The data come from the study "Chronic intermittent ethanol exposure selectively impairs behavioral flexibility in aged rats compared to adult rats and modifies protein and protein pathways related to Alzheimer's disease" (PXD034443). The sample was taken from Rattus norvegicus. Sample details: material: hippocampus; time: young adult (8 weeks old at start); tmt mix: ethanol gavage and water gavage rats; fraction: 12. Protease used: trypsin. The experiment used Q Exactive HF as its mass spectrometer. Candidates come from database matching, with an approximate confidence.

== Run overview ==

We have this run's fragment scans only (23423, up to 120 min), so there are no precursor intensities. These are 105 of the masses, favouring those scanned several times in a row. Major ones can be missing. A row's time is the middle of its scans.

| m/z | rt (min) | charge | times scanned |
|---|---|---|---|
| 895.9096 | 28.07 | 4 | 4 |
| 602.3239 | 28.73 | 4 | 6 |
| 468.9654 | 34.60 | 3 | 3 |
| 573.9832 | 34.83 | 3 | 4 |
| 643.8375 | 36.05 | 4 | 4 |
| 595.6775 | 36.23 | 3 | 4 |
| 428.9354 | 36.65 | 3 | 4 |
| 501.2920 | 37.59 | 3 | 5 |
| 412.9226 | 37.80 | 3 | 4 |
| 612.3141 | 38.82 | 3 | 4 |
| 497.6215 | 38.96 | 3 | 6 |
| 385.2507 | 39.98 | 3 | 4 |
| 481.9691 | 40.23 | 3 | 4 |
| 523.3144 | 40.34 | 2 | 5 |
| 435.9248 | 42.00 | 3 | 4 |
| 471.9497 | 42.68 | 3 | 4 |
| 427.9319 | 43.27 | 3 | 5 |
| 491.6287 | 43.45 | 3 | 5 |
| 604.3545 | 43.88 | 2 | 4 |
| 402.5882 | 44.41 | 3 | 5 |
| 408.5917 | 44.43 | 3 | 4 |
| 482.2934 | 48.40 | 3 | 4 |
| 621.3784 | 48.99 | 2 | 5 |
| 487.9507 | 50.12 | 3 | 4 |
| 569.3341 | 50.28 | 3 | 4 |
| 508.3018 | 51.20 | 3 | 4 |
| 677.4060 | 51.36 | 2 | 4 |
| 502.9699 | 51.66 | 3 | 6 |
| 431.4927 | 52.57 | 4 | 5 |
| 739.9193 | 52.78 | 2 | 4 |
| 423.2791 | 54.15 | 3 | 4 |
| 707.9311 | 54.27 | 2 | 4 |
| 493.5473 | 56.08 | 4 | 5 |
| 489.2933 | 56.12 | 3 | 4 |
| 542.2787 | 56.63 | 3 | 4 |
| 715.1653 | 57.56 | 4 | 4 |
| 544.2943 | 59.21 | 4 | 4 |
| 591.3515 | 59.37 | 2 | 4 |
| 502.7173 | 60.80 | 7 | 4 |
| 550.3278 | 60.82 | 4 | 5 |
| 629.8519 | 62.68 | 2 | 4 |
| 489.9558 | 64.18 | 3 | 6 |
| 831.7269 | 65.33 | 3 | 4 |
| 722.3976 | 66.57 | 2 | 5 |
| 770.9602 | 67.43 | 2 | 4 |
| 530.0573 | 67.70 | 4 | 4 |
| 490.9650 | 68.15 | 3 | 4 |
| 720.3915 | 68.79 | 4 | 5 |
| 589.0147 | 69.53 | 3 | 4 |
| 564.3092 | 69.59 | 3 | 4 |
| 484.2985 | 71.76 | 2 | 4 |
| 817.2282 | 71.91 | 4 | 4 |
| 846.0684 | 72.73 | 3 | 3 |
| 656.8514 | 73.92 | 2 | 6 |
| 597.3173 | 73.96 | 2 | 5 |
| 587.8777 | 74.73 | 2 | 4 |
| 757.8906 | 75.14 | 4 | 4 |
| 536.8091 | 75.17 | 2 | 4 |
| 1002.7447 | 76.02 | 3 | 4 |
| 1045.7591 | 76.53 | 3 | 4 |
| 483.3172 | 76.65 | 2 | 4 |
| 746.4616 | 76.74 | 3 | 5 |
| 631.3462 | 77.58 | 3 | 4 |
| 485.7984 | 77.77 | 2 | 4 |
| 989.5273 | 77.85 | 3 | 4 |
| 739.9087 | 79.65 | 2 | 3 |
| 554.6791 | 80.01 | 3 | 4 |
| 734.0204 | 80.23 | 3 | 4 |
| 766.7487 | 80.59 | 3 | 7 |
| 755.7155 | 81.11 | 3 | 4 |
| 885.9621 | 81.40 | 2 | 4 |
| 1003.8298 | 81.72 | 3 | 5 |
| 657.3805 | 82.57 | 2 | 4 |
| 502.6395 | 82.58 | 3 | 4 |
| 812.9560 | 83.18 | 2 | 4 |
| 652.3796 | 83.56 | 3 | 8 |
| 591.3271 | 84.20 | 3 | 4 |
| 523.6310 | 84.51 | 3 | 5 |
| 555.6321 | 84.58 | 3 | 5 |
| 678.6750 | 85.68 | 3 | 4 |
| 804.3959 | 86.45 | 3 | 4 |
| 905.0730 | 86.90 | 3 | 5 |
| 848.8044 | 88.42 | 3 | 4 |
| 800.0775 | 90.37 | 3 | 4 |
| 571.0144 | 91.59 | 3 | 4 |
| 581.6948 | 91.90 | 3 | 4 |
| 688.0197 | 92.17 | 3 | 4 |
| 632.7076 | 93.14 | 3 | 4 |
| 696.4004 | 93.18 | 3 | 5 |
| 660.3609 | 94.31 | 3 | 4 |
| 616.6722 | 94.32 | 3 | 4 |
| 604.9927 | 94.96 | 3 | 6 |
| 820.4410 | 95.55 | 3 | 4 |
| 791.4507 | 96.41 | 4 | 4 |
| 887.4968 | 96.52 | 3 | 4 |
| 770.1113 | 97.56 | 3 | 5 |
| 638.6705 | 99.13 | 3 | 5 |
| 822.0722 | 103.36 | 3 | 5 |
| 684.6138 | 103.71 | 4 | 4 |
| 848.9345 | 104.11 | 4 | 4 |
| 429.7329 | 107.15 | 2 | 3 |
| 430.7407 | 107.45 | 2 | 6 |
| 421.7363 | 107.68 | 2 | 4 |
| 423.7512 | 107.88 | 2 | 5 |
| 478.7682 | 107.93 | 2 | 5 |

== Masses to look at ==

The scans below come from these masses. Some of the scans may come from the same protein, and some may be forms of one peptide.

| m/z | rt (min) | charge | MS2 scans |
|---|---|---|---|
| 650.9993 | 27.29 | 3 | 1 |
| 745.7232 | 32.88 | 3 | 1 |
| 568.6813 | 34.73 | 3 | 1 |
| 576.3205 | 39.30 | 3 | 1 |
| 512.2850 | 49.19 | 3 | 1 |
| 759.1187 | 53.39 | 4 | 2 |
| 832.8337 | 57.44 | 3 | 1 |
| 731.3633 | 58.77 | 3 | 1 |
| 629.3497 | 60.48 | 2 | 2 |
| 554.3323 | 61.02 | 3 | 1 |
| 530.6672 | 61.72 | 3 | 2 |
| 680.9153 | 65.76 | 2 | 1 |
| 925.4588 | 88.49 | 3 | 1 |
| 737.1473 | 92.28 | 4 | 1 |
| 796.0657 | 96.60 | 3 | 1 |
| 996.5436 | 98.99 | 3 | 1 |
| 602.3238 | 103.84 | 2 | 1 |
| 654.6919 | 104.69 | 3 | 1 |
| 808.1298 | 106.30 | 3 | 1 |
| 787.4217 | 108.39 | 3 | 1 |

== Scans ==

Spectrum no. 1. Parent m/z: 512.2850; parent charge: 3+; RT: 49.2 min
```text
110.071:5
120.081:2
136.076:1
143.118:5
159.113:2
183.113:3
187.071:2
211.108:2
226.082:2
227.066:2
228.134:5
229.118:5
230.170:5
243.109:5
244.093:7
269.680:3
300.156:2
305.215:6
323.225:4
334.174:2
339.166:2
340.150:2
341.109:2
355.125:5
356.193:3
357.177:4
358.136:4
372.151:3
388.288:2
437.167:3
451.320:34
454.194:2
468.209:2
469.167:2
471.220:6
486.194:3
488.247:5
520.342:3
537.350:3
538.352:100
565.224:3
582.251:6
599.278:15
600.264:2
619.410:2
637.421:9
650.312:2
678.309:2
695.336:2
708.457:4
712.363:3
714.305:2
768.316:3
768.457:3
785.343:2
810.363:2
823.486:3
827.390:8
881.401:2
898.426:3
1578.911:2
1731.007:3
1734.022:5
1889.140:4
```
Call: LNQDQLDAVSK(+304.21) 99%
From: Caprin-1 (Caprin1, Q5M9G3)
Ions assigned:
m/z 451.32: y1+
m/z 538.35: y2+
m/z 269.68: y2++
m/z 637.42: y3+
m/z 708.46: y4+
m/z 823.49: y5+
m/z 228.13: b2+
m/z 356.19: b3+
m/z 471.22: b4+
m/z 599.28: b5+
m/z 712.36: b6+
m/z 827.39: b7+
m/z 898.43: b8+
m/z 520.34: y2-H2O+
m/z 619.41: y3-H2O+
m/z 211.11: b2-NH3+
m/z 339.17: b3-NH3+
m/z 454.19: b4-NH3+
m/z 582.25: b5-NH3+
m/z 695.34: b6-NH3+
m/z 810.36: b7-NH3+
m/z 881.40: b8-NH3+
m/z 187.07: int(DA)
m/z 229.12: int(LD)
m/z 243.11: int(NQ)
m/z 244.09: int(QD)
m/z 300.16: int(LDA)
m/z 357.18: int(DQL)
m/z 358.14: int(NQD)
m/z 372.15: int(QDQ)
m/z 486.19: int(NQDQ)
m/z 305.22: tag ion

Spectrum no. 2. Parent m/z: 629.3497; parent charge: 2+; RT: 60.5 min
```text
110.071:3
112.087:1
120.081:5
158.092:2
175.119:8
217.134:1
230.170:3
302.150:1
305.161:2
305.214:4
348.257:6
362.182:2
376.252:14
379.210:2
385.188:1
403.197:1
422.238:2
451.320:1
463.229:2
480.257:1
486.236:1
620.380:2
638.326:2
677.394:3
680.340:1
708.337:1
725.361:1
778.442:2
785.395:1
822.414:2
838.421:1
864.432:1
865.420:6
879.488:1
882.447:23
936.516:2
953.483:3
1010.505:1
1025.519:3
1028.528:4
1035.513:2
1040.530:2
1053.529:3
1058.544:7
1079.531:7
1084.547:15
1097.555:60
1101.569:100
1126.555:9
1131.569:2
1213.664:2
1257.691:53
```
Call: (+304.21)-APFGTTGFR 99%
From: Transmembrane protein 121B (Tmem121b, M0R697)
Ions assigned:
m/z 175.12: y1+
m/z 379.21: y3+
m/z 480.26: y4+
m/z 638.33: y6+
m/z 785.40: y7+
m/z 882.45: y8+
m/z 376.25: b1+
m/z 677.39: b4+
m/z 778.44: b5+
m/z 879.49: b6+
m/z 936.52: b7+
m/z 158.09: y1-NH3+
m/z 305.16: y2-NH3+
m/z 362.18: y3-NH3+
m/z 463.23: y4-NH3+
m/z 864.43: y8-H2O+
m/z 865.42: y8-NH3+
m/z 348.26: a1+
m/z 1257.69: p+
m/z 302.15: int(PFG)
m/z 403.20: int(PFGT)
m/z 112.09: imm(R-NH3)
m/z 120.08: imm(F)
m/z 305.21: tag ion

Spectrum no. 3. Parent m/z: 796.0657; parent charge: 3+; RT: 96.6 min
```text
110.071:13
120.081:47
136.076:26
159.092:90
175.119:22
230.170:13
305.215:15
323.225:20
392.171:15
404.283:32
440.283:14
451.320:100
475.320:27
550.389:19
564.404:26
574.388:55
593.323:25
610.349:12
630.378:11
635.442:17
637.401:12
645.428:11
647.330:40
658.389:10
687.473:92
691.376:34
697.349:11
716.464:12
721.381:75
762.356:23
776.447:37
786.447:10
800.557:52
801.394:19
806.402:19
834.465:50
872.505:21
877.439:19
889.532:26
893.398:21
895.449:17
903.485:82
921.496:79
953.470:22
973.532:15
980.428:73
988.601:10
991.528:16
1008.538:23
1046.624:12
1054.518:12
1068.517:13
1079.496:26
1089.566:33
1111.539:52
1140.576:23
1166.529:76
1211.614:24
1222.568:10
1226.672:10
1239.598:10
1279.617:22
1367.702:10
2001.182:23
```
Call: (+304.21)-SSNQLSWLSVSMDAALGC(+57.02)R 99%
From: E3 ubiquitin-protein ligase HUWE1 (Huwe1, P51593)
Ions assigned:
m/z 175.12: y1+
m/z 392.17: y3+
m/z 647.33: y6+
m/z 762.36: y7+
m/z 893.40: y8+
m/z 980.43: y9+
m/z 1079.50: y10+
m/z 1166.53: y11+
m/z 1279.62: y12+
m/z 593.32: b3+
m/z 721.38: b4+
m/z 834.47: b5+
m/z 921.50: b6+
m/z 903.49: b6-H2O+
m/z 1089.57: b7-H2O+
m/z 159.09: imm(W)
m/z 305.22: tag ion

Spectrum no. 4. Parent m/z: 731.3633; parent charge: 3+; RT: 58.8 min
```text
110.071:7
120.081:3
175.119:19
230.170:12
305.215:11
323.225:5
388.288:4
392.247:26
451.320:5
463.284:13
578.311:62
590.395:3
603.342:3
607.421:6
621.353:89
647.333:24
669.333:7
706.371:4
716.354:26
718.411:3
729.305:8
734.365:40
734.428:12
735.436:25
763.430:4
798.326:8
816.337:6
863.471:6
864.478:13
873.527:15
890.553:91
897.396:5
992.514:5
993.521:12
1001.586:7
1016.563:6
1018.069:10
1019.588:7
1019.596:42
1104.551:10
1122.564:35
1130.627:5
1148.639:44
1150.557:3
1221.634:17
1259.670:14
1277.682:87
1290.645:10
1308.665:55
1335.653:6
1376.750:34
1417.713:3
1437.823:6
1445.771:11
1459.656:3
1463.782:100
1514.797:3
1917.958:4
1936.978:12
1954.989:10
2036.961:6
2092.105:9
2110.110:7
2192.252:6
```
Call: (+304.21)-SADC(+47.98)SVEEEPWK(+304.21)R 90%
From: Excitatory amino acid transporter 2 (Slc1a2, P31596)
Ions assigned:
m/z 175.12: y1+
m/z 607.42: y2+
m/z 890.55: y4+
m/z 1019.60: y5+
m/z 1148.64: y6+
m/z 1277.68: y7+
m/z 1376.75: y8+
m/z 1463.78: y9+
m/z 392.25: b1+
m/z 463.28: b2+
m/z 578.31: b3+
m/z 729.31: b4+
m/z 816.34: b5+
m/z 590.40: y2-NH3+
m/z 873.53: y4-NH3+
m/z 1001.59: y5-H2O+
m/z 1130.63: y6-H2O+
m/z 1259.67: y7-H2O+
m/z 1445.77: y9-H2O+
m/z 798.33: b5-H2O+
m/z 897.40: b6-H2O+
m/z 305.22: tag ion

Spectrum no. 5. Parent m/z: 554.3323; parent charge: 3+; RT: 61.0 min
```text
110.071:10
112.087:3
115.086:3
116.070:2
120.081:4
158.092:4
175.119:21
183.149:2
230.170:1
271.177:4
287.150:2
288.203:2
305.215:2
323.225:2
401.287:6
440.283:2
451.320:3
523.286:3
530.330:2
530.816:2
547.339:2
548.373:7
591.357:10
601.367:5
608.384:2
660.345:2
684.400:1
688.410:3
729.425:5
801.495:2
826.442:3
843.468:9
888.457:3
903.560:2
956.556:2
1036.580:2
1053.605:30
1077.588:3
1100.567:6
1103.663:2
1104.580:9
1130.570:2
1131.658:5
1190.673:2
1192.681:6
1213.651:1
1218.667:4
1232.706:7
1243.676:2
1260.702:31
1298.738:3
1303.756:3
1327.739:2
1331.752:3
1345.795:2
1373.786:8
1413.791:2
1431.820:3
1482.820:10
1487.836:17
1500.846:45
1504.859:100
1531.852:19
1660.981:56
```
Call: (+304.21)-FRPLNQAEILR 99%
From: Kinesin heavy chain isoform 5A (Kif5a, Q6QLM7)
Ions assigned:
m/z 175.12: y1+
m/z 288.20: y2+
m/z 401.29: y3+
m/z 530.33: y4+
m/z 601.37: y5+
m/z 729.43: y6+
m/z 843.47: y7+
m/z 956.56: y8+
m/z 1053.61: y9+
m/z 608.38: b2+
m/z 530.82: b6++
m/z 1131.66: b7+
m/z 1260.70: b8+
m/z 1373.79: b9+
m/z 158.09: y1-NH3+
m/z 271.18: y2-NH3+
m/z 826.44: y7-NH3+
m/z 1036.58: y9-NH3+
m/z 1192.68: y10-NH3+
m/z 591.36: b2-NH3+
m/z 688.41: b3-NH3+
m/z 801.50: b4-NH3+
m/z 1243.68: b8-NH3+
m/z 1103.66: a7+
m/z 1232.71: a8+
m/z 1345.80: a9+
m/z 1660.98: p+
m/z 112.09: imm(R-NH3)
m/z 120.08: imm(F)
m/z 305.22: tag ion

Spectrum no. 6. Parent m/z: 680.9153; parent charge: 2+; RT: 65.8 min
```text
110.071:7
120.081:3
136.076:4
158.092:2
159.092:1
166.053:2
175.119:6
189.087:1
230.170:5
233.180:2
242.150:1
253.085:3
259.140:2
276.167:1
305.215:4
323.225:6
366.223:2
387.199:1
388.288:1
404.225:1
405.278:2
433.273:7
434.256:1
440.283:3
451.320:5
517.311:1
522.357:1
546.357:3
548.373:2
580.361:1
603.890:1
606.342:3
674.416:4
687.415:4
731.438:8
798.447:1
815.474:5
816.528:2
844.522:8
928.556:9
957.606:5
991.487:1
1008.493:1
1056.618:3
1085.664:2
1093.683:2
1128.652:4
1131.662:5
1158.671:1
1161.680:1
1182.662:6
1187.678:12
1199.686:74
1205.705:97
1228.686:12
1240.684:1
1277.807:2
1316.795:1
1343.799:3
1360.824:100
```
Call: (+304.21)-QLQGLLQTR 99%
From: Multiple inositol polyphosphate phosphatase 1 (Minpp1, O35217)
Ions assigned:
m/z 175.12: y1+
m/z 276.17: y2+
m/z 404.23: y3+
m/z 517.31: y4+
m/z 687.42: y6+
m/z 815.47: y7+
m/z 928.56: y8+
m/z 433.27: b1+
m/z 546.36: b2+
m/z 674.42: b3+
m/z 731.44: b4+
m/z 844.52: b5+
m/z 957.61: b6+
m/z 1085.66: b7+
m/z 158.09: y1-NH3+
m/z 259.14: y2-NH3+
m/z 387.20: y3-NH3+
m/z 798.45: y7-NH3+
m/z 405.28: a1+
m/z 816.53: a5+
m/z 1360.82: p+
m/z 305.22: tag ion

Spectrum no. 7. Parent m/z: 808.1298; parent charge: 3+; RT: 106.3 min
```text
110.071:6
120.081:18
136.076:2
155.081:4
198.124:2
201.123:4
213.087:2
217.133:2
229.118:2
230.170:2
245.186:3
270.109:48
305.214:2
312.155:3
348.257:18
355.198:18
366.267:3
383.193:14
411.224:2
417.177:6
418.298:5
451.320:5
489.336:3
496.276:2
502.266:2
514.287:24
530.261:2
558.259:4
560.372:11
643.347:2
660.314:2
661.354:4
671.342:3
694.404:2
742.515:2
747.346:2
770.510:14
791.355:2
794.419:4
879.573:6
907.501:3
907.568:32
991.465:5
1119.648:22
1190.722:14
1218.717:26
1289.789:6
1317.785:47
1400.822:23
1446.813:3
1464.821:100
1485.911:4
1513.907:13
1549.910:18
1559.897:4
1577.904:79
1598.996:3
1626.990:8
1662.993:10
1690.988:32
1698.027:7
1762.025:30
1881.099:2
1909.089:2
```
Call: (+304.21)-LAAPIHPDVVM(+15.99)LIAFPGDIL 99%
From: Excitatory amino acid transporter 2 (Slc1a2, P31596)
Ions assigned:
m/z 245.19: y2+
m/z 514.29: y5+
m/z 661.35: y6+
m/z 418.30: b1+
m/z 489.34: b2+
m/z 560.37: b3+
m/z 770.51: b5+
m/z 907.57: b6+
m/z 1119.65: b8+
m/z 1218.72: b9+
m/z 1317.79: b10+
m/z 1464.82: b11+
m/z 1577.90: b12+
m/z 1690.99: b13+
m/z 1762.03: b14+
m/z 1909.09: b15+
m/z 496.28: y5-H2O+
m/z 643.35: y6-H2O+
m/z 1400.82: b11-CH4SO+
m/z 1446.81: b11-H2O+
m/z 1513.91: b12-CH4SO+
m/z 1559.90: b12-H2O+
m/z 1626.99: b13-CH4SO+
m/z 1698.03: b14-CH4SO+
m/z 742.52: a5+
m/z 879.57: a6+
m/z 1190.72: a9+
m/z 1289.79: a10+
m/z 1549.91: a12+
m/z 1662.99: a13+
m/z 1881.10: a15+
m/z 155.08: int(PG)
m/z 201.12: int(DI-CO)
m/z 213.09: int(PD)
m/z 229.12: int(DI)
m/z 270.11: int(PGD)
m/z 312.16: int(PDV)
m/z 383.19: int(PGDI)
m/z 411.22: int(PDVV)
m/z 417.18: int(FPGD)
m/z 558.26: int(PDVVM(+15.99))
m/z 671.34: int(PDVVM(+15.99)L)
m/z 110.07: imm(H)
m/z 120.08: imm(F)
m/z 305.21: tag ion

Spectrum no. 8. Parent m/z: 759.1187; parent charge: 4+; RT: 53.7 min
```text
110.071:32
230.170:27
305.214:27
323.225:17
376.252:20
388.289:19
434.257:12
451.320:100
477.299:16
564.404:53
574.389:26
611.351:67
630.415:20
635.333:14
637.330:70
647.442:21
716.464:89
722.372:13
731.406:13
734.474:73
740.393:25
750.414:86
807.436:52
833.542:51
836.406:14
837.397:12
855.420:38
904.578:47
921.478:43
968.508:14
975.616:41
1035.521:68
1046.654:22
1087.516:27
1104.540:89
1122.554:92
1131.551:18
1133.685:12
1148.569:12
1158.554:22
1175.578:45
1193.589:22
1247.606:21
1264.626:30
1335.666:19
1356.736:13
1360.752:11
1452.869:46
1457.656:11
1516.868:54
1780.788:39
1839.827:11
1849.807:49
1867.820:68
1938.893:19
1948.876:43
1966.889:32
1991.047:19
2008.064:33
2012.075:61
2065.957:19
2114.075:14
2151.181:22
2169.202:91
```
Call: (+304.21)-ESNSNQC(+57.02)VYAAHN(+0.98)SVVIDEC(+57.02)K(+304.21) 80% or (+304.21)-ESNSN(+0.98)QC(+57.02)VYAAHNSVVIDEC(+57.02)K(+304.21) 10%
The fragments leave the site open.
From: Excitatory amino acid transporter 2 (Slc1a2, P31596)
Ions assigned (best match):
m/z 451.32: y1+
m/z 611.35: y2+
m/z 740.39: y3+
m/z 855.42: y4+
m/z 968.51: y5+
m/z 637.33: y14+++
m/z 434.26: b1+
m/z 635.33: b3+
m/z 836.41: b5+
m/z 1457.66: b10+
m/z 1780.79: b13+
m/z 1867.82: b14+
m/z 1966.89: b15+
m/z 2065.96: b16+
m/z 1849.81: b14-H2O+
m/z 1948.88: b15-H2O+
m/z 1839.83: a14+
m/z 1938.89: a15+
m/z 110.07: imm(H)
m/z 305.21: tag ion

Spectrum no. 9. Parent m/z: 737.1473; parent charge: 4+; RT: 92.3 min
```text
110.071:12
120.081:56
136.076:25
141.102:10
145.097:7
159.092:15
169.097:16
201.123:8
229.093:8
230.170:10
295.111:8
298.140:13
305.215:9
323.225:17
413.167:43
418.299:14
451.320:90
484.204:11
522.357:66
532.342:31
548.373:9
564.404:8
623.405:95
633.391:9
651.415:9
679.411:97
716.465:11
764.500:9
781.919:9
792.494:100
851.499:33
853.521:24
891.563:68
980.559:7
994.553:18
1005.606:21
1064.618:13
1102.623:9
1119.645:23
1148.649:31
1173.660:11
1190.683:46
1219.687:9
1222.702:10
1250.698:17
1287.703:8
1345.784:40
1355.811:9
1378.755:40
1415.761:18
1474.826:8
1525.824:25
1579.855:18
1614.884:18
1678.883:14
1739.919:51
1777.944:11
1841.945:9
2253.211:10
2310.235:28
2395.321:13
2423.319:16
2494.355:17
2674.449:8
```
Call: (+304.21)-INFLVNNAGGQFM(+15.99)APAEDITAK(+304.21) 99%
From: Peroxisomal trans-2-enoyl-CoA reductase (Pecr, Q9WVK3)
Ions assigned:
m/z 451.32: y1+
m/z 522.36: y2+
m/z 623.41: y3+
m/z 980.56: y6+
m/z 1148.65: y8+
m/z 1219.69: y9+
m/z 418.30: b1+
m/z 532.34: b2+
m/z 679.41: b3+
m/z 792.49: b4+
m/z 891.56: b5+
m/z 1005.61: b6+
m/z 1119.65: b7+
m/z 1190.68: b8+
m/z 1579.86: b12+
m/z 1102.62: b7-NH3+
m/z 1173.66: b8-NH3+
m/z 1287.70: b10-NH3+
m/z 1415.76: b11-NH3+
m/z 651.42: a3+
m/z 764.50: a4+
m/z 141.10: int(AP-CO)
m/z 169.10: int(AP)
m/z 229.09: int(NN)
m/z 295.11: int(FM(+15.99))
m/z 298.14: int(PAE)
m/z 413.17: int(PAED)
m/z 120.08: imm(F)
m/z 305.22: tag ion

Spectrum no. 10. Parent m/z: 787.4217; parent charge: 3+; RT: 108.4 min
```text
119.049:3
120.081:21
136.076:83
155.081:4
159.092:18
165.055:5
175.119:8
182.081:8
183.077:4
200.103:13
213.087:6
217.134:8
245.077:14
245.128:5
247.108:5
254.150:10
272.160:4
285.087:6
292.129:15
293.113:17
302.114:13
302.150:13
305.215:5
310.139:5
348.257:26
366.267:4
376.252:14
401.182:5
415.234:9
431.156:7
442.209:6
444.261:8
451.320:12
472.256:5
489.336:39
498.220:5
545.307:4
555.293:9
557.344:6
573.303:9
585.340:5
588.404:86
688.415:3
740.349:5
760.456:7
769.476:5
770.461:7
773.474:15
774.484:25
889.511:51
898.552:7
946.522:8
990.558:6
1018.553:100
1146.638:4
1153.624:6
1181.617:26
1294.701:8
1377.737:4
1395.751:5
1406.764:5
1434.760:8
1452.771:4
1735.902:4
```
Call: (+304.21)-AIVWDEYLTGPFGLIAQY 99%
From: Vacuolar protein sorting-associated protein 33A (Vps33a, A0A9K3Y802)
Ions assigned:
m/z 182.08: y1+
m/z 310.14: y2+
m/z 376.25: b1+
m/z 489.34: b2+
m/z 588.40: b3+
m/z 774.48: b4+
m/z 889.51: b5+
m/z 1018.55: b6+
m/z 1181.62: b7+
m/z 1294.70: b8+
m/z 1395.75: b9+
m/z 1452.77: b10+
m/z 292.13: y2-H2O+
m/z 293.11: y2-NH3+
m/z 1377.74: b9-H2O+
m/z 1434.76: b10-H2O+
m/z 1735.90: b13-H2O+
m/z 348.26: a1+
m/z 990.56: a6+
m/z 1153.62: a7+
m/z 155.08: int(GP)
m/z 200.10: int(AQ)
m/z 217.13: int(PF-CO)
m/z 245.08: int(DE)
m/z 245.13: int(PF)
m/z 254.15: int(LTG-H2O)
m/z 272.16: int(LTG)
m/z 302.11: int(WD)
m/z 302.15: int(GPF)
m/z 401.18: int(VWD)
m/z 415.23: int(PFGL)
m/z 431.16: int(WDE)
m/z 120.08: imm(F)
m/z 136.08: imm(Y)
m/z 159.09: imm(W)
m/z 305.22: tag ion

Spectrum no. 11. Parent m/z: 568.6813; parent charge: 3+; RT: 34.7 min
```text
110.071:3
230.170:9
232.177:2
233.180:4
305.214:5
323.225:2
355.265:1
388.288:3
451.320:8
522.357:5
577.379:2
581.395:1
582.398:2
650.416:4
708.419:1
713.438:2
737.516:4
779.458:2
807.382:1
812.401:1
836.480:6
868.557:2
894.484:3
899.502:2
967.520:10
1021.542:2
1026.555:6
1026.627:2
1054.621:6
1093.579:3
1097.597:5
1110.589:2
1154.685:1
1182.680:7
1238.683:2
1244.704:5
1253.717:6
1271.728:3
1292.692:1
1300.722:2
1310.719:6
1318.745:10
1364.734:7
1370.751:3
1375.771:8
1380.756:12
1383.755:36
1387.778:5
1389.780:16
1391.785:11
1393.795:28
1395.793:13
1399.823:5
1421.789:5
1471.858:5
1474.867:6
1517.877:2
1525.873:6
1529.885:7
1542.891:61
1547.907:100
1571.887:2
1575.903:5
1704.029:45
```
Call: (+304.21)-K(+304.21)MGEQAK(+304.21) 90%
From: Excitatory amino acid transporter 2 (Slc1a2, P31596)
Ions assigned:
m/z 451.32: y1+
m/z 522.36: y2+
m/z 650.42: y3+
m/z 779.46: y4+
m/z 836.48: y5+
m/z 967.52: y6+
m/z 737.52: b1+
m/z 868.56: b2+
m/z 1054.62: b4+
m/z 1182.68: b5+
m/z 1253.72: b6+
m/z 1026.63: a4+
m/z 1154.69: a5+
m/z 1704.03: p+
m/z 305.21: tag ion

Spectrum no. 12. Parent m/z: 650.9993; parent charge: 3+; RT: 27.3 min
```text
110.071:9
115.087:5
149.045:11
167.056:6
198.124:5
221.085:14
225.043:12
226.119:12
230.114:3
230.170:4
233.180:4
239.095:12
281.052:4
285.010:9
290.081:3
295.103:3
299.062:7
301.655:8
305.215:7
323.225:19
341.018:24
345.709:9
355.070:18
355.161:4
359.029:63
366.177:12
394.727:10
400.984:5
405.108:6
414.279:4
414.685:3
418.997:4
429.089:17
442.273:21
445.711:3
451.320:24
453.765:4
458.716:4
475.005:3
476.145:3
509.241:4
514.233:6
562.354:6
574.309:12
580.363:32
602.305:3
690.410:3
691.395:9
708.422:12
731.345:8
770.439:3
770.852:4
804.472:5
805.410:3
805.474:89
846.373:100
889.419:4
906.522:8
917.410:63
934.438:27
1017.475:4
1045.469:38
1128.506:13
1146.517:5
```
Call: (+304.21)-HC(+57.02)EDAQTPQEK(+304.21) 99%
From: Multiple inositol polyphosphate phosphatase 1 (Minpp1, O35217)
Ions assigned:
m/z 451.32: y1+
m/z 580.36: y2+
m/z 708.42: y3+
m/z 805.47: y4+
m/z 906.52: y5+
m/z 453.77: y5++
m/z 442.27: b1+
m/z 602.31: b2+
m/z 301.66: b2++
m/z 731.35: b3+
m/z 366.18: b3++
m/z 846.37: b4+
m/z 917.41: b5+
m/z 1045.47: b6+
m/z 1146.52: b7+
m/z 562.35: y2-H2O+
m/z 690.41: y3-H2O+
m/z 691.40: y3-NH3+
m/z 345.71: y3-H2O++
m/z 394.73: y4-NH3++
m/z 414.69: b4-H2O++
m/z 514.23: b6-H2O++
m/z 1128.51: b7-H2O+
m/z 414.28: a1+
m/z 574.31: a2+
m/z 889.42: a5+
m/z 1017.48: a6+
m/z 198.12: int(PQ-CO)
m/z 226.12: int(PQ)
m/z 230.11: int(QT)
m/z 290.08: int(C(+57.02)E)
m/z 355.16: int(PQE)
m/z 405.11: int(C(+57.02)ED)
m/z 476.15: int(C(+57.02)EDA)
m/z 110.07: imm(H)
m/z 305.22: tag ion

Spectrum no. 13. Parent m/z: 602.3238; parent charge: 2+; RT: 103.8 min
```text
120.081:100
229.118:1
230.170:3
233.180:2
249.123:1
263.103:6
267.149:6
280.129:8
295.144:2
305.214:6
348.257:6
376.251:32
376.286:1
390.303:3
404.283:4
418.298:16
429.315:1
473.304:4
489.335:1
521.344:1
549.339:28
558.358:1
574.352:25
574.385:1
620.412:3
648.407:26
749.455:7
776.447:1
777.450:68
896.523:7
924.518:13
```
Call: (+304.21)-LMVEFFN 95%
From: Excitatory amino acid transporter 2 (Slc1a2, P31596)
Ions assigned:
m/z 280.13: y2+
m/z 418.30: b1+
m/z 549.34: b2+
m/z 648.41: b3+
m/z 777.45: b4+
m/z 924.52: b5+
m/z 263.10: y2-NH3+
m/z 390.30: a1+
m/z 521.34: a2+
m/z 620.41: a3+
m/z 749.46: a4+
m/z 896.52: a5+
m/z 229.12: int(VE)
m/z 267.15: int(FF-CO)
m/z 295.14: int(FF)
m/z 120.08: imm(F)
m/z 305.21: tag ion

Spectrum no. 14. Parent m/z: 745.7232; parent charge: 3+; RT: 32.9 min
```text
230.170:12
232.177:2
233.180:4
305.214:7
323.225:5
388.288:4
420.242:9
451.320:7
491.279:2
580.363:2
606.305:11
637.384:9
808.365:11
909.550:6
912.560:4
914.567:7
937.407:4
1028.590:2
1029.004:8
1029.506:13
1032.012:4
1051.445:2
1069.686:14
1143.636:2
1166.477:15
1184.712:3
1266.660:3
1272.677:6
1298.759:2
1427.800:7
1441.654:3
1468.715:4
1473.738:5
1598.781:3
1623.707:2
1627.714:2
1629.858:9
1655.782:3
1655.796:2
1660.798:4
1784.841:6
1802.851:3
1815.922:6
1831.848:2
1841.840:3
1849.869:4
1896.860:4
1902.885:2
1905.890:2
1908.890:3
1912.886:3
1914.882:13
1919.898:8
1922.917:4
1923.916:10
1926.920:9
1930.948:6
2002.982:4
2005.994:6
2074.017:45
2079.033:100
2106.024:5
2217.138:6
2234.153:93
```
Call: (+304.21)-DADSDENDK(+304.21)GEK(+304.21) 99%
From: Pumilio homolog 1 (Pum1, A6ISP6)
Ions assigned:
m/z 451.32: y1+
m/z 580.36: y2+
m/z 637.38: y3+
m/z 1069.69: y4+
m/z 1184.71: y5+
m/z 1298.76: y6+
m/z 1427.80: y7+
m/z 1629.86: y9+
m/z 1815.92: y11+
m/z 420.24: b1+
m/z 491.28: b2+
m/z 606.31: b3+
m/z 808.37: b5+
m/z 937.41: b6+
m/z 1051.45: b7+
m/z 1166.48: b8+
m/z 1598.78: b9+
m/z 1655.80: b10+
m/z 1784.84: b11+
m/z 305.21: tag ion

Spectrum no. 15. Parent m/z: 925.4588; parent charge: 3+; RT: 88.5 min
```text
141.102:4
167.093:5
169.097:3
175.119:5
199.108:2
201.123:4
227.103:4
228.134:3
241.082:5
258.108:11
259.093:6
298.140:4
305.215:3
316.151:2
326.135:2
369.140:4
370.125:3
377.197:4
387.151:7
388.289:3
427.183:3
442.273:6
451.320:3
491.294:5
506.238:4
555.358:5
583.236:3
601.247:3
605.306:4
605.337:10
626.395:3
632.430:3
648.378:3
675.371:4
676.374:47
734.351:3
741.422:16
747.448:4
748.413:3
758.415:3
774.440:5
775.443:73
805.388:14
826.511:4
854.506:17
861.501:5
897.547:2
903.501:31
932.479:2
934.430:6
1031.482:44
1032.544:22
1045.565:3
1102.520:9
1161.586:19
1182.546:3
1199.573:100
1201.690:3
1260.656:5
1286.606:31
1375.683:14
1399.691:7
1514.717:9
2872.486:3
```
Call: (+304.21)-WNAVQEEVDLSPAPEAEVEAMR 99%
From: Protein AAR2 homolog (Aar2, A0A0G2K0P7)
Ions assigned:
m/z 175.12: y1+
m/z 377.20: y3+
m/z 506.24: y4+
m/z 605.31: y5+
m/z 734.35: y6+
m/z 805.39: y7+
m/z 934.43: y8+
m/z 1031.48: y9+
m/z 1102.52: y10+
m/z 1199.57: y11+
m/z 1286.61: y12+
m/z 1399.69: y13+
m/z 1514.72: y14+
m/z 491.29: b1+
m/z 605.34: b2+
m/z 676.37: b3+
m/z 775.44: b4+
m/z 903.50: b5+
m/z 1032.54: b6+
m/z 1161.59: b7+
m/z 1260.66: b8+
m/z 1375.68: b9+
m/z 1182.55: y11-NH3+
m/z 758.42: b4-NH3+
m/z 648.38: a3+
m/z 747.45: a4+
m/z 141.10: int(PA-CO)
m/z 169.10: int(PA)
m/z 199.11: int(PE-CO)
m/z 201.12: int(LS)
m/z 227.10: int(PE)
m/z 228.13: int(VQ)
m/z 241.08: int(EE-H2O)
m/z 258.11: int(QE)
m/z 259.09: int(EE)
m/z 298.14: int(APE)
m/z 316.15: int(DLS)
m/z 369.14: int(QEE-H2O)
m/z 387.15: int(QEE)
m/z 427.18: int(PEAE)
m/z 305.22: tag ion

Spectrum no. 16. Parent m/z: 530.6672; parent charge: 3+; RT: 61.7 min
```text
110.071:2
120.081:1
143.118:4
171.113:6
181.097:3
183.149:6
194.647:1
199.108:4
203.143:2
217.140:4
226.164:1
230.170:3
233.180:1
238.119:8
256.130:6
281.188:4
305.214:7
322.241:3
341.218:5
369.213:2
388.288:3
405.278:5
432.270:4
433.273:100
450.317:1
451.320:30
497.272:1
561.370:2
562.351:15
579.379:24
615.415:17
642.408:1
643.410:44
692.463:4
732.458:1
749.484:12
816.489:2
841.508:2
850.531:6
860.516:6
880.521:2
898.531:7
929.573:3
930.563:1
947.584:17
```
Call: (+304.21)-QPLPTGLQK(+304.21) 99%
From: Vacuolar protein sorting-associated protein 33A (Vps33a, A0A9K3Y802)
Ions assigned:
m/z 451.32: y1+
m/z 226.16: y1++
m/z 579.38: y2+
m/z 692.46: y3+
m/z 749.48: y4+
m/z 850.53: y5+
m/z 947.58: y6+
m/z 433.27: b1+
m/z 643.41: b3+
m/z 841.51: b5+
m/z 898.53: b6+
m/z 561.37: y2-H2O+
m/z 562.35: y2-NH3+
m/z 732.46: y4-NH3+
m/z 929.57: y6-H2O+
m/z 930.56: y6-NH3+
m/z 880.52: b6-H2O+
m/z 405.28: a1+
m/z 615.42: a3+
m/z 143.12: int(GL-CO)
m/z 171.11: int(GL)
m/z 181.10: int(PT-H2O)
m/z 199.11: int(PT)
m/z 238.12: int(PTG-H2O)
m/z 256.13: int(PTG)
m/z 369.21: int(LPTG)
m/z 497.27: int(PTGLQ)
m/z 305.21: tag ion

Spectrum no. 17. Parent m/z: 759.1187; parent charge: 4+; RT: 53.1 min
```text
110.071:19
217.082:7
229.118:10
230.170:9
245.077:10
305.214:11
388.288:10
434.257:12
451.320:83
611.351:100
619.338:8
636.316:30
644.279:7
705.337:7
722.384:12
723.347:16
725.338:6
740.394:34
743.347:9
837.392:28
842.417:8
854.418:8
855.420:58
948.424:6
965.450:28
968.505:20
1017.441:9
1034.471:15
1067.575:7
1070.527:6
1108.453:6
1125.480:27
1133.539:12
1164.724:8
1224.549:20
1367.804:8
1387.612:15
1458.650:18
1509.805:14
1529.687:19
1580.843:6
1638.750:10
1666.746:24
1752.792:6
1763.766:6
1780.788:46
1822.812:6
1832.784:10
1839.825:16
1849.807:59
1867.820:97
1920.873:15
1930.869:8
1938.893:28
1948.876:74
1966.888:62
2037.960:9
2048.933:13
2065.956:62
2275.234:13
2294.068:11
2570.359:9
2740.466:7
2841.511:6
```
Call: (+304.21)-ESN(+0.98)SNQC(+57.02)VYAAHNSVVIDEC(+57.02)K(+304.21) 98%
From: Excitatory amino acid transporter 2 (Slc1a2, P31596)
Ions assigned:
m/z 451.32: y1+
m/z 611.35: y2+
m/z 740.39: y3+
m/z 855.42: y4+
m/z 968.51: y5+
m/z 1067.58: y6+
m/z 434.26: b1+
m/z 636.32: b3+
m/z 723.35: b4+
m/z 837.39: b5+
m/z 965.45: b6+
m/z 1125.48: b7+
m/z 1224.55: b8+
m/z 1387.61: b9+
m/z 1458.65: b10+
m/z 1529.69: b11+
m/z 1666.75: b12+
m/z 1780.79: b13+
m/z 1867.82: b14+
m/z 1966.89: b15+
m/z 2065.96: b16+
m/z 2294.07: b18+
m/z 722.38: y3-H2O+
m/z 705.34: b4-H2O+
m/z 948.42: b6-NH3+
m/z 1108.45: b7-NH3+
m/z 1763.77: b13-NH3+
m/z 1849.81: b14-H2O+
m/z 1948.88: b15-H2O+
m/z 2048.93: b16-NH3+
m/z 1638.75: a12+
m/z 1752.79: a13+
m/z 1839.83: a14+
m/z 1938.89: a15+
m/z 2037.96: a16+
m/z 217.08: int(DE-CO)
m/z 229.12: int(ID)
m/z 245.08: int(DE)
m/z 110.07: imm(H)
m/z 305.21: tag ion

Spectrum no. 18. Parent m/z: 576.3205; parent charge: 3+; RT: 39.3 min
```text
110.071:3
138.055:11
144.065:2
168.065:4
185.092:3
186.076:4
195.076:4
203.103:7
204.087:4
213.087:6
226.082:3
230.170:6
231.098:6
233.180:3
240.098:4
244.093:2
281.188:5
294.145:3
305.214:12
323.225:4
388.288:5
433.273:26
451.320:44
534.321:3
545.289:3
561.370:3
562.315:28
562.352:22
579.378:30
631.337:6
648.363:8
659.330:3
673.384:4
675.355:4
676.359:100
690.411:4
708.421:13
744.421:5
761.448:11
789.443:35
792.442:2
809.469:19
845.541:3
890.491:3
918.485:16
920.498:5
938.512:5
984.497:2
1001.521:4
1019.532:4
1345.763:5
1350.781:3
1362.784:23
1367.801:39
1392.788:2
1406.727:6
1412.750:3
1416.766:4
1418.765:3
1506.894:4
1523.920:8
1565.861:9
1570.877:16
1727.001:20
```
Call: (+304.21)-QENIETEQK(+304.21) 99%
From: Kinesin heavy chain isoform 5A (Kif5a, Q6QLM7)
Ions assigned:
m/z 451.32: y1+
m/z 579.38: y2+
m/z 708.42: y3+
m/z 809.47: y4+
m/z 938.51: y5+
m/z 433.27: b1+
m/z 562.32: b2+
m/z 676.36: b3+
m/z 789.44: b4+
m/z 918.49: b5+
m/z 1019.53: b6+
m/z 561.37: y2-H2O+
m/z 562.35: y2-NH3+
m/z 690.41: y3-H2O+
m/z 792.44: y4-NH3+
m/z 920.50: y5-H2O+
m/z 545.29: b2-NH3+
m/z 659.33: b3-NH3+
m/z 1001.52: b6-H2O+
m/z 534.32: a2+
m/z 648.36: a3+
m/z 761.45: a4+
m/z 890.49: a5+
m/z 203.10: int(ET-CO)
m/z 213.09: int(ET-H2O)
m/z 226.08: int(EN-H2O)
m/z 231.10: int(ET)
m/z 244.09: int(EN)
m/z 305.21: tag ion

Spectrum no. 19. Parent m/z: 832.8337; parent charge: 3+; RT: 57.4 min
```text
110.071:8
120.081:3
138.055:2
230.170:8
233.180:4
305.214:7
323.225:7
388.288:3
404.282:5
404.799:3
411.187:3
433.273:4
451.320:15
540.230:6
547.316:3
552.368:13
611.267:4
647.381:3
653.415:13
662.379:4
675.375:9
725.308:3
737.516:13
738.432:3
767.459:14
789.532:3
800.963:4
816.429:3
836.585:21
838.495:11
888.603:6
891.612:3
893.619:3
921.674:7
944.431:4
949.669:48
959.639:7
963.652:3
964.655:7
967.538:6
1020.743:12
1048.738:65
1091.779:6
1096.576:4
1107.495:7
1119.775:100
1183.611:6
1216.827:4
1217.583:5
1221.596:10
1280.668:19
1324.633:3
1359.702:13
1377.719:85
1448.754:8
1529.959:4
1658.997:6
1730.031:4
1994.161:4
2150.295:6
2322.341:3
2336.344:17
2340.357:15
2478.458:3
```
Call: (+304.21)-K(+304.21)VLVAPPSEEANTTK(+304.21) 99%
From: Excitatory amino acid transporter 2 (Slc1a2, P31596)
Ions assigned:
m/z 451.32: y1+
m/z 552.37: y2+
m/z 653.42: y3+
m/z 767.46: y4+
m/z 838.50: y5+
m/z 967.54: y6+
m/z 1096.58: y7+
m/z 1183.61: y8+
m/z 1280.67: y9+
m/z 1377.72: y10+
m/z 1448.75: y11+
m/z 737.52: b1+
m/z 836.59: b2+
m/z 949.67: b3+
m/z 1048.74: b4+
m/z 1119.78: b5+
m/z 1216.83: b6+
m/z 1529.96: b9+
m/z 1659.00: b10+
m/z 1730.03: b11+
m/z 1359.70: y10-H2O+
m/z 921.67: a3+
m/z 1020.74: a4+
m/z 1091.78: a5+
m/z 411.19: int(PPSE)
m/z 540.23: int(PPSEE)
m/z 611.27: int(PPSEEA)
m/z 305.21: tag ion

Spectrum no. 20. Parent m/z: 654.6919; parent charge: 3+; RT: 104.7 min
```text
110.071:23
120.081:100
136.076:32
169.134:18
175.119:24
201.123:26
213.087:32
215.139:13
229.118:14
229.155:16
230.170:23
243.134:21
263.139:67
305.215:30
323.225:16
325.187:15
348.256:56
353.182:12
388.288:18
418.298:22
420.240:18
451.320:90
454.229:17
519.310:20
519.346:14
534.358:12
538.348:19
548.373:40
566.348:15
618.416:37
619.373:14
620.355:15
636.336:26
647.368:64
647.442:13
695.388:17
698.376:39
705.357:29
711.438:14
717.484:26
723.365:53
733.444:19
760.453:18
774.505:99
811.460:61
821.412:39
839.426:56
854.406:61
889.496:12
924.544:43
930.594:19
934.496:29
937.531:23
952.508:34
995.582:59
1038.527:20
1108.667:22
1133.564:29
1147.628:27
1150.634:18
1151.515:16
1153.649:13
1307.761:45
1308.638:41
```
Call: (+304.21)-MAESMLAILC(+57.02)HILR 99%
From: E3 ubiquitin-protein ligase HUWE1 (Huwe1, P51593)
Ions assigned:
m/z 175.12: y1+
m/z 538.35: y4+
m/z 698.38: y5+
m/z 811.46: y6+
m/z 924.54: y7+
m/z 995.58: y8+
m/z 1108.67: y9+
m/z 620.36: y10++
m/z 636.34: b3+
m/z 723.37: b4+
m/z 854.41: b5+
m/z 1038.53: b7+
m/z 705.36: b4-H2O+
m/z 110.07: imm(H)
m/z 305.22: tag ion

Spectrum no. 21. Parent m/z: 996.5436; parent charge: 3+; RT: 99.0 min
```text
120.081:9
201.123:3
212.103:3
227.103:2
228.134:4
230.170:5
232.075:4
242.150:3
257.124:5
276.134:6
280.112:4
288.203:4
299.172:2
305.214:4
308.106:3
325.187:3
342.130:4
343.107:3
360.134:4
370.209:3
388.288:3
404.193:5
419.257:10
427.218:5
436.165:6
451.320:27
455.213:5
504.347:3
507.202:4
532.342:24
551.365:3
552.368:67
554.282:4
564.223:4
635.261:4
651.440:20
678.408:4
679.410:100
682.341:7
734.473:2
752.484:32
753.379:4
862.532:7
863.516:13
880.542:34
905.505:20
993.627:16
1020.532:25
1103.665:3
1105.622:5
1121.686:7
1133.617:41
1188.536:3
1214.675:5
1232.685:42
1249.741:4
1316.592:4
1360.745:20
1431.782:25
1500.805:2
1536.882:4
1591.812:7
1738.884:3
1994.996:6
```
Call: (+304.21)-NLFPEN(+0.98)LVQAC(+57.02)FQQIQTVTK(+304.21) 99%
From: Excitatory amino acid transporter 2 (Slc1a2, P31596)
Ions assigned:
m/z 451.32: y1+
m/z 552.37: y2+
m/z 651.44: y3+
m/z 752.48: y4+
m/z 880.54: y5+
m/z 993.63: y6+
m/z 1121.69: y7+
m/z 1249.74: y8+
m/z 419.26: b1+
m/z 532.34: b2+
m/z 679.41: b3+
m/z 905.51: b5+
m/z 1020.53: b6+
m/z 1133.62: b7+
m/z 1232.69: b8+
m/z 1360.75: b9+
m/z 1431.78: b10+
m/z 1591.81: b11+
m/z 1738.88: b12+
m/z 1995.00: b14+
m/z 734.47: y4-H2O+
m/z 862.53: y5-H2O+
m/z 863.52: y5-NH3+
m/z 1103.67: y7-H2O+
m/z 1214.68: b8-H2O+
m/z 504.35: a2+
m/z 1105.62: a7+
m/z 201.12: int(TV)
m/z 227.10: int(PE)
m/z 228.13: int(VQ)
m/z 232.08: int(AC(+57.02))
m/z 242.15: int(QI)
m/z 257.12: int(QQ)
m/z 276.13: int(FQ)
m/z 280.11: int(C(+57.02)F-CO)
m/z 299.17: int(VQA)
m/z 308.11: int(C(+57.02)F)
m/z 342.13: int(PEN(+0.98))
m/z 360.13: int(QAC(+57.02))
m/z 370.21: int(QQI)
m/z 404.19: int(FQQ)
m/z 436.17: int(C(+57.02)FQ)
m/z 455.21: int(PEN(+0.98)L)
m/z 507.20: int(QAC(+57.02)F)
m/z 554.28: int(PEN(+0.98)LV)
m/z 564.22: int(C(+57.02)FQQ)
m/z 682.34: int(PEN(+0.98)LVQ)
m/z 120.08: imm(F)
m/z 305.21: tag ion

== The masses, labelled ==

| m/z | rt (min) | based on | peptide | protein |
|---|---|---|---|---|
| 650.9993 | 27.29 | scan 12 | (+304.21)-HC(+57.02)EDAQTPQEK(+304.21) | Minpp1 |
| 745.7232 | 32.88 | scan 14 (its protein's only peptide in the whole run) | (+304.21)-DADSDENDK(+304.21)GEK(+304.21) | Pum1 (rests on one peptide) |
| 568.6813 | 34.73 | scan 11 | (+304.21)-K(+304.21)MGEQAK(+304.21) | Slc1a2 |
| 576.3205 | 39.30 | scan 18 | (+304.21)-QENIETEQK(+304.21) | Kif5a |
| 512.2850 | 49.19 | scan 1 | LNQDQLDAVSK(+304.21) | Caprin1 |
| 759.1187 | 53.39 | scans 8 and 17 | (+304.21)-ESN(+0.98)SNQC(+57.02)VYAAHNSVVIDEC(+57.02)K(+304.21) | Slc1a2 |
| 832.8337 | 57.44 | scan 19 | (+304.21)-K(+304.21)VLVAPPSEEANTTK(+304.21) | Slc1a2 |
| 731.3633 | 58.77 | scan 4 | (+304.21)-SADC(+47.98)SVEEEPWK(+304.21)R | Slc1a2 |
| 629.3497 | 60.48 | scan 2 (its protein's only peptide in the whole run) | (+304.21)-APFGTTGFR | Tmem121b (rests on one peptide) |
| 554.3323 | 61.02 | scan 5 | (+304.21)-FRPLNQAEILR | Kif5a |
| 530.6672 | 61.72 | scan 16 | (+304.21)-QPLPTGLQK(+304.21) | Vps33a |
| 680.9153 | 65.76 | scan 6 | (+304.21)-QLQGLLQTR | Minpp1 |
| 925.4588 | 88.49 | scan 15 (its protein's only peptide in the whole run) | (+304.21)-WNAVQEEVDLSPAPEAEVEAMR | Aar2 (rests on one peptide) |
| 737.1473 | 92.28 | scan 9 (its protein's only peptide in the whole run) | (+304.21)-INFLVNNAGGQFM(+15.99)APAEDITAK(+304.21) | Pecr (rests on one peptide) |
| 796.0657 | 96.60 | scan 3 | (+304.21)-SSNQLSWLSVSMDAALGC(+57.02)R | Huwe1 |
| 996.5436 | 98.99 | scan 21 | (+304.21)-NLFPEN(+0.98)LVQAC(+57.02)FQQIQTVTK(+304.21) | Slc1a2 |
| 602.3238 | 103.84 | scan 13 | (+304.21)-LMVEFFN | Slc1a2 |
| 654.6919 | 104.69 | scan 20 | (+304.21)-MAESMLAILC(+57.02)HILR | Huwe1 |
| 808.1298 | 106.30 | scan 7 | (+304.21)-LAAPIHPDVVM(+15.99)LIAFPGDIL | Slc1a2 |
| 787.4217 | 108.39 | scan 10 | (+304.21)-AIVWDEYLTGPFGLIAQY | Vps33a |

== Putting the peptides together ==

- Scans 3 and 20: 2 peptides of E3 ubiquitin-protein ligase HUWE1 (Huwe1, P51593). These scans cover residues 1345-1358 and 3356-3374 of its 4454 residues.
- Scans 4, 7, 8, 11, 13, 17, 19 and 21: 7 peptides of Excitatory amino acid transporter 2 (Slc1a2, P31596). These scans cover residues 66-85, 174-208, 257-270, 530-550 and 559-571 of its 573 residues.
- Scans 5 and 18: 2 peptides of Kinesin heavy chain isoform 5A (Kif5a, Q6QLM7). These scans cover residues 16-26 and 215-223 of its 1027 residues.
- Scans 6 and 12: 2 peptides of Multiple inositol polyphosphate phosphatase 1 (Minpp1, O35217). These scans cover residues 104-112 and 415-425 of its 481 residues.
- Scans 10 and 16: 2 peptides of Vacuolar protein sorting-associated protein 33A (Vps33a, A0A9K3Y802). These scans cover residues 35-52 and 528-536 of its 597 residues.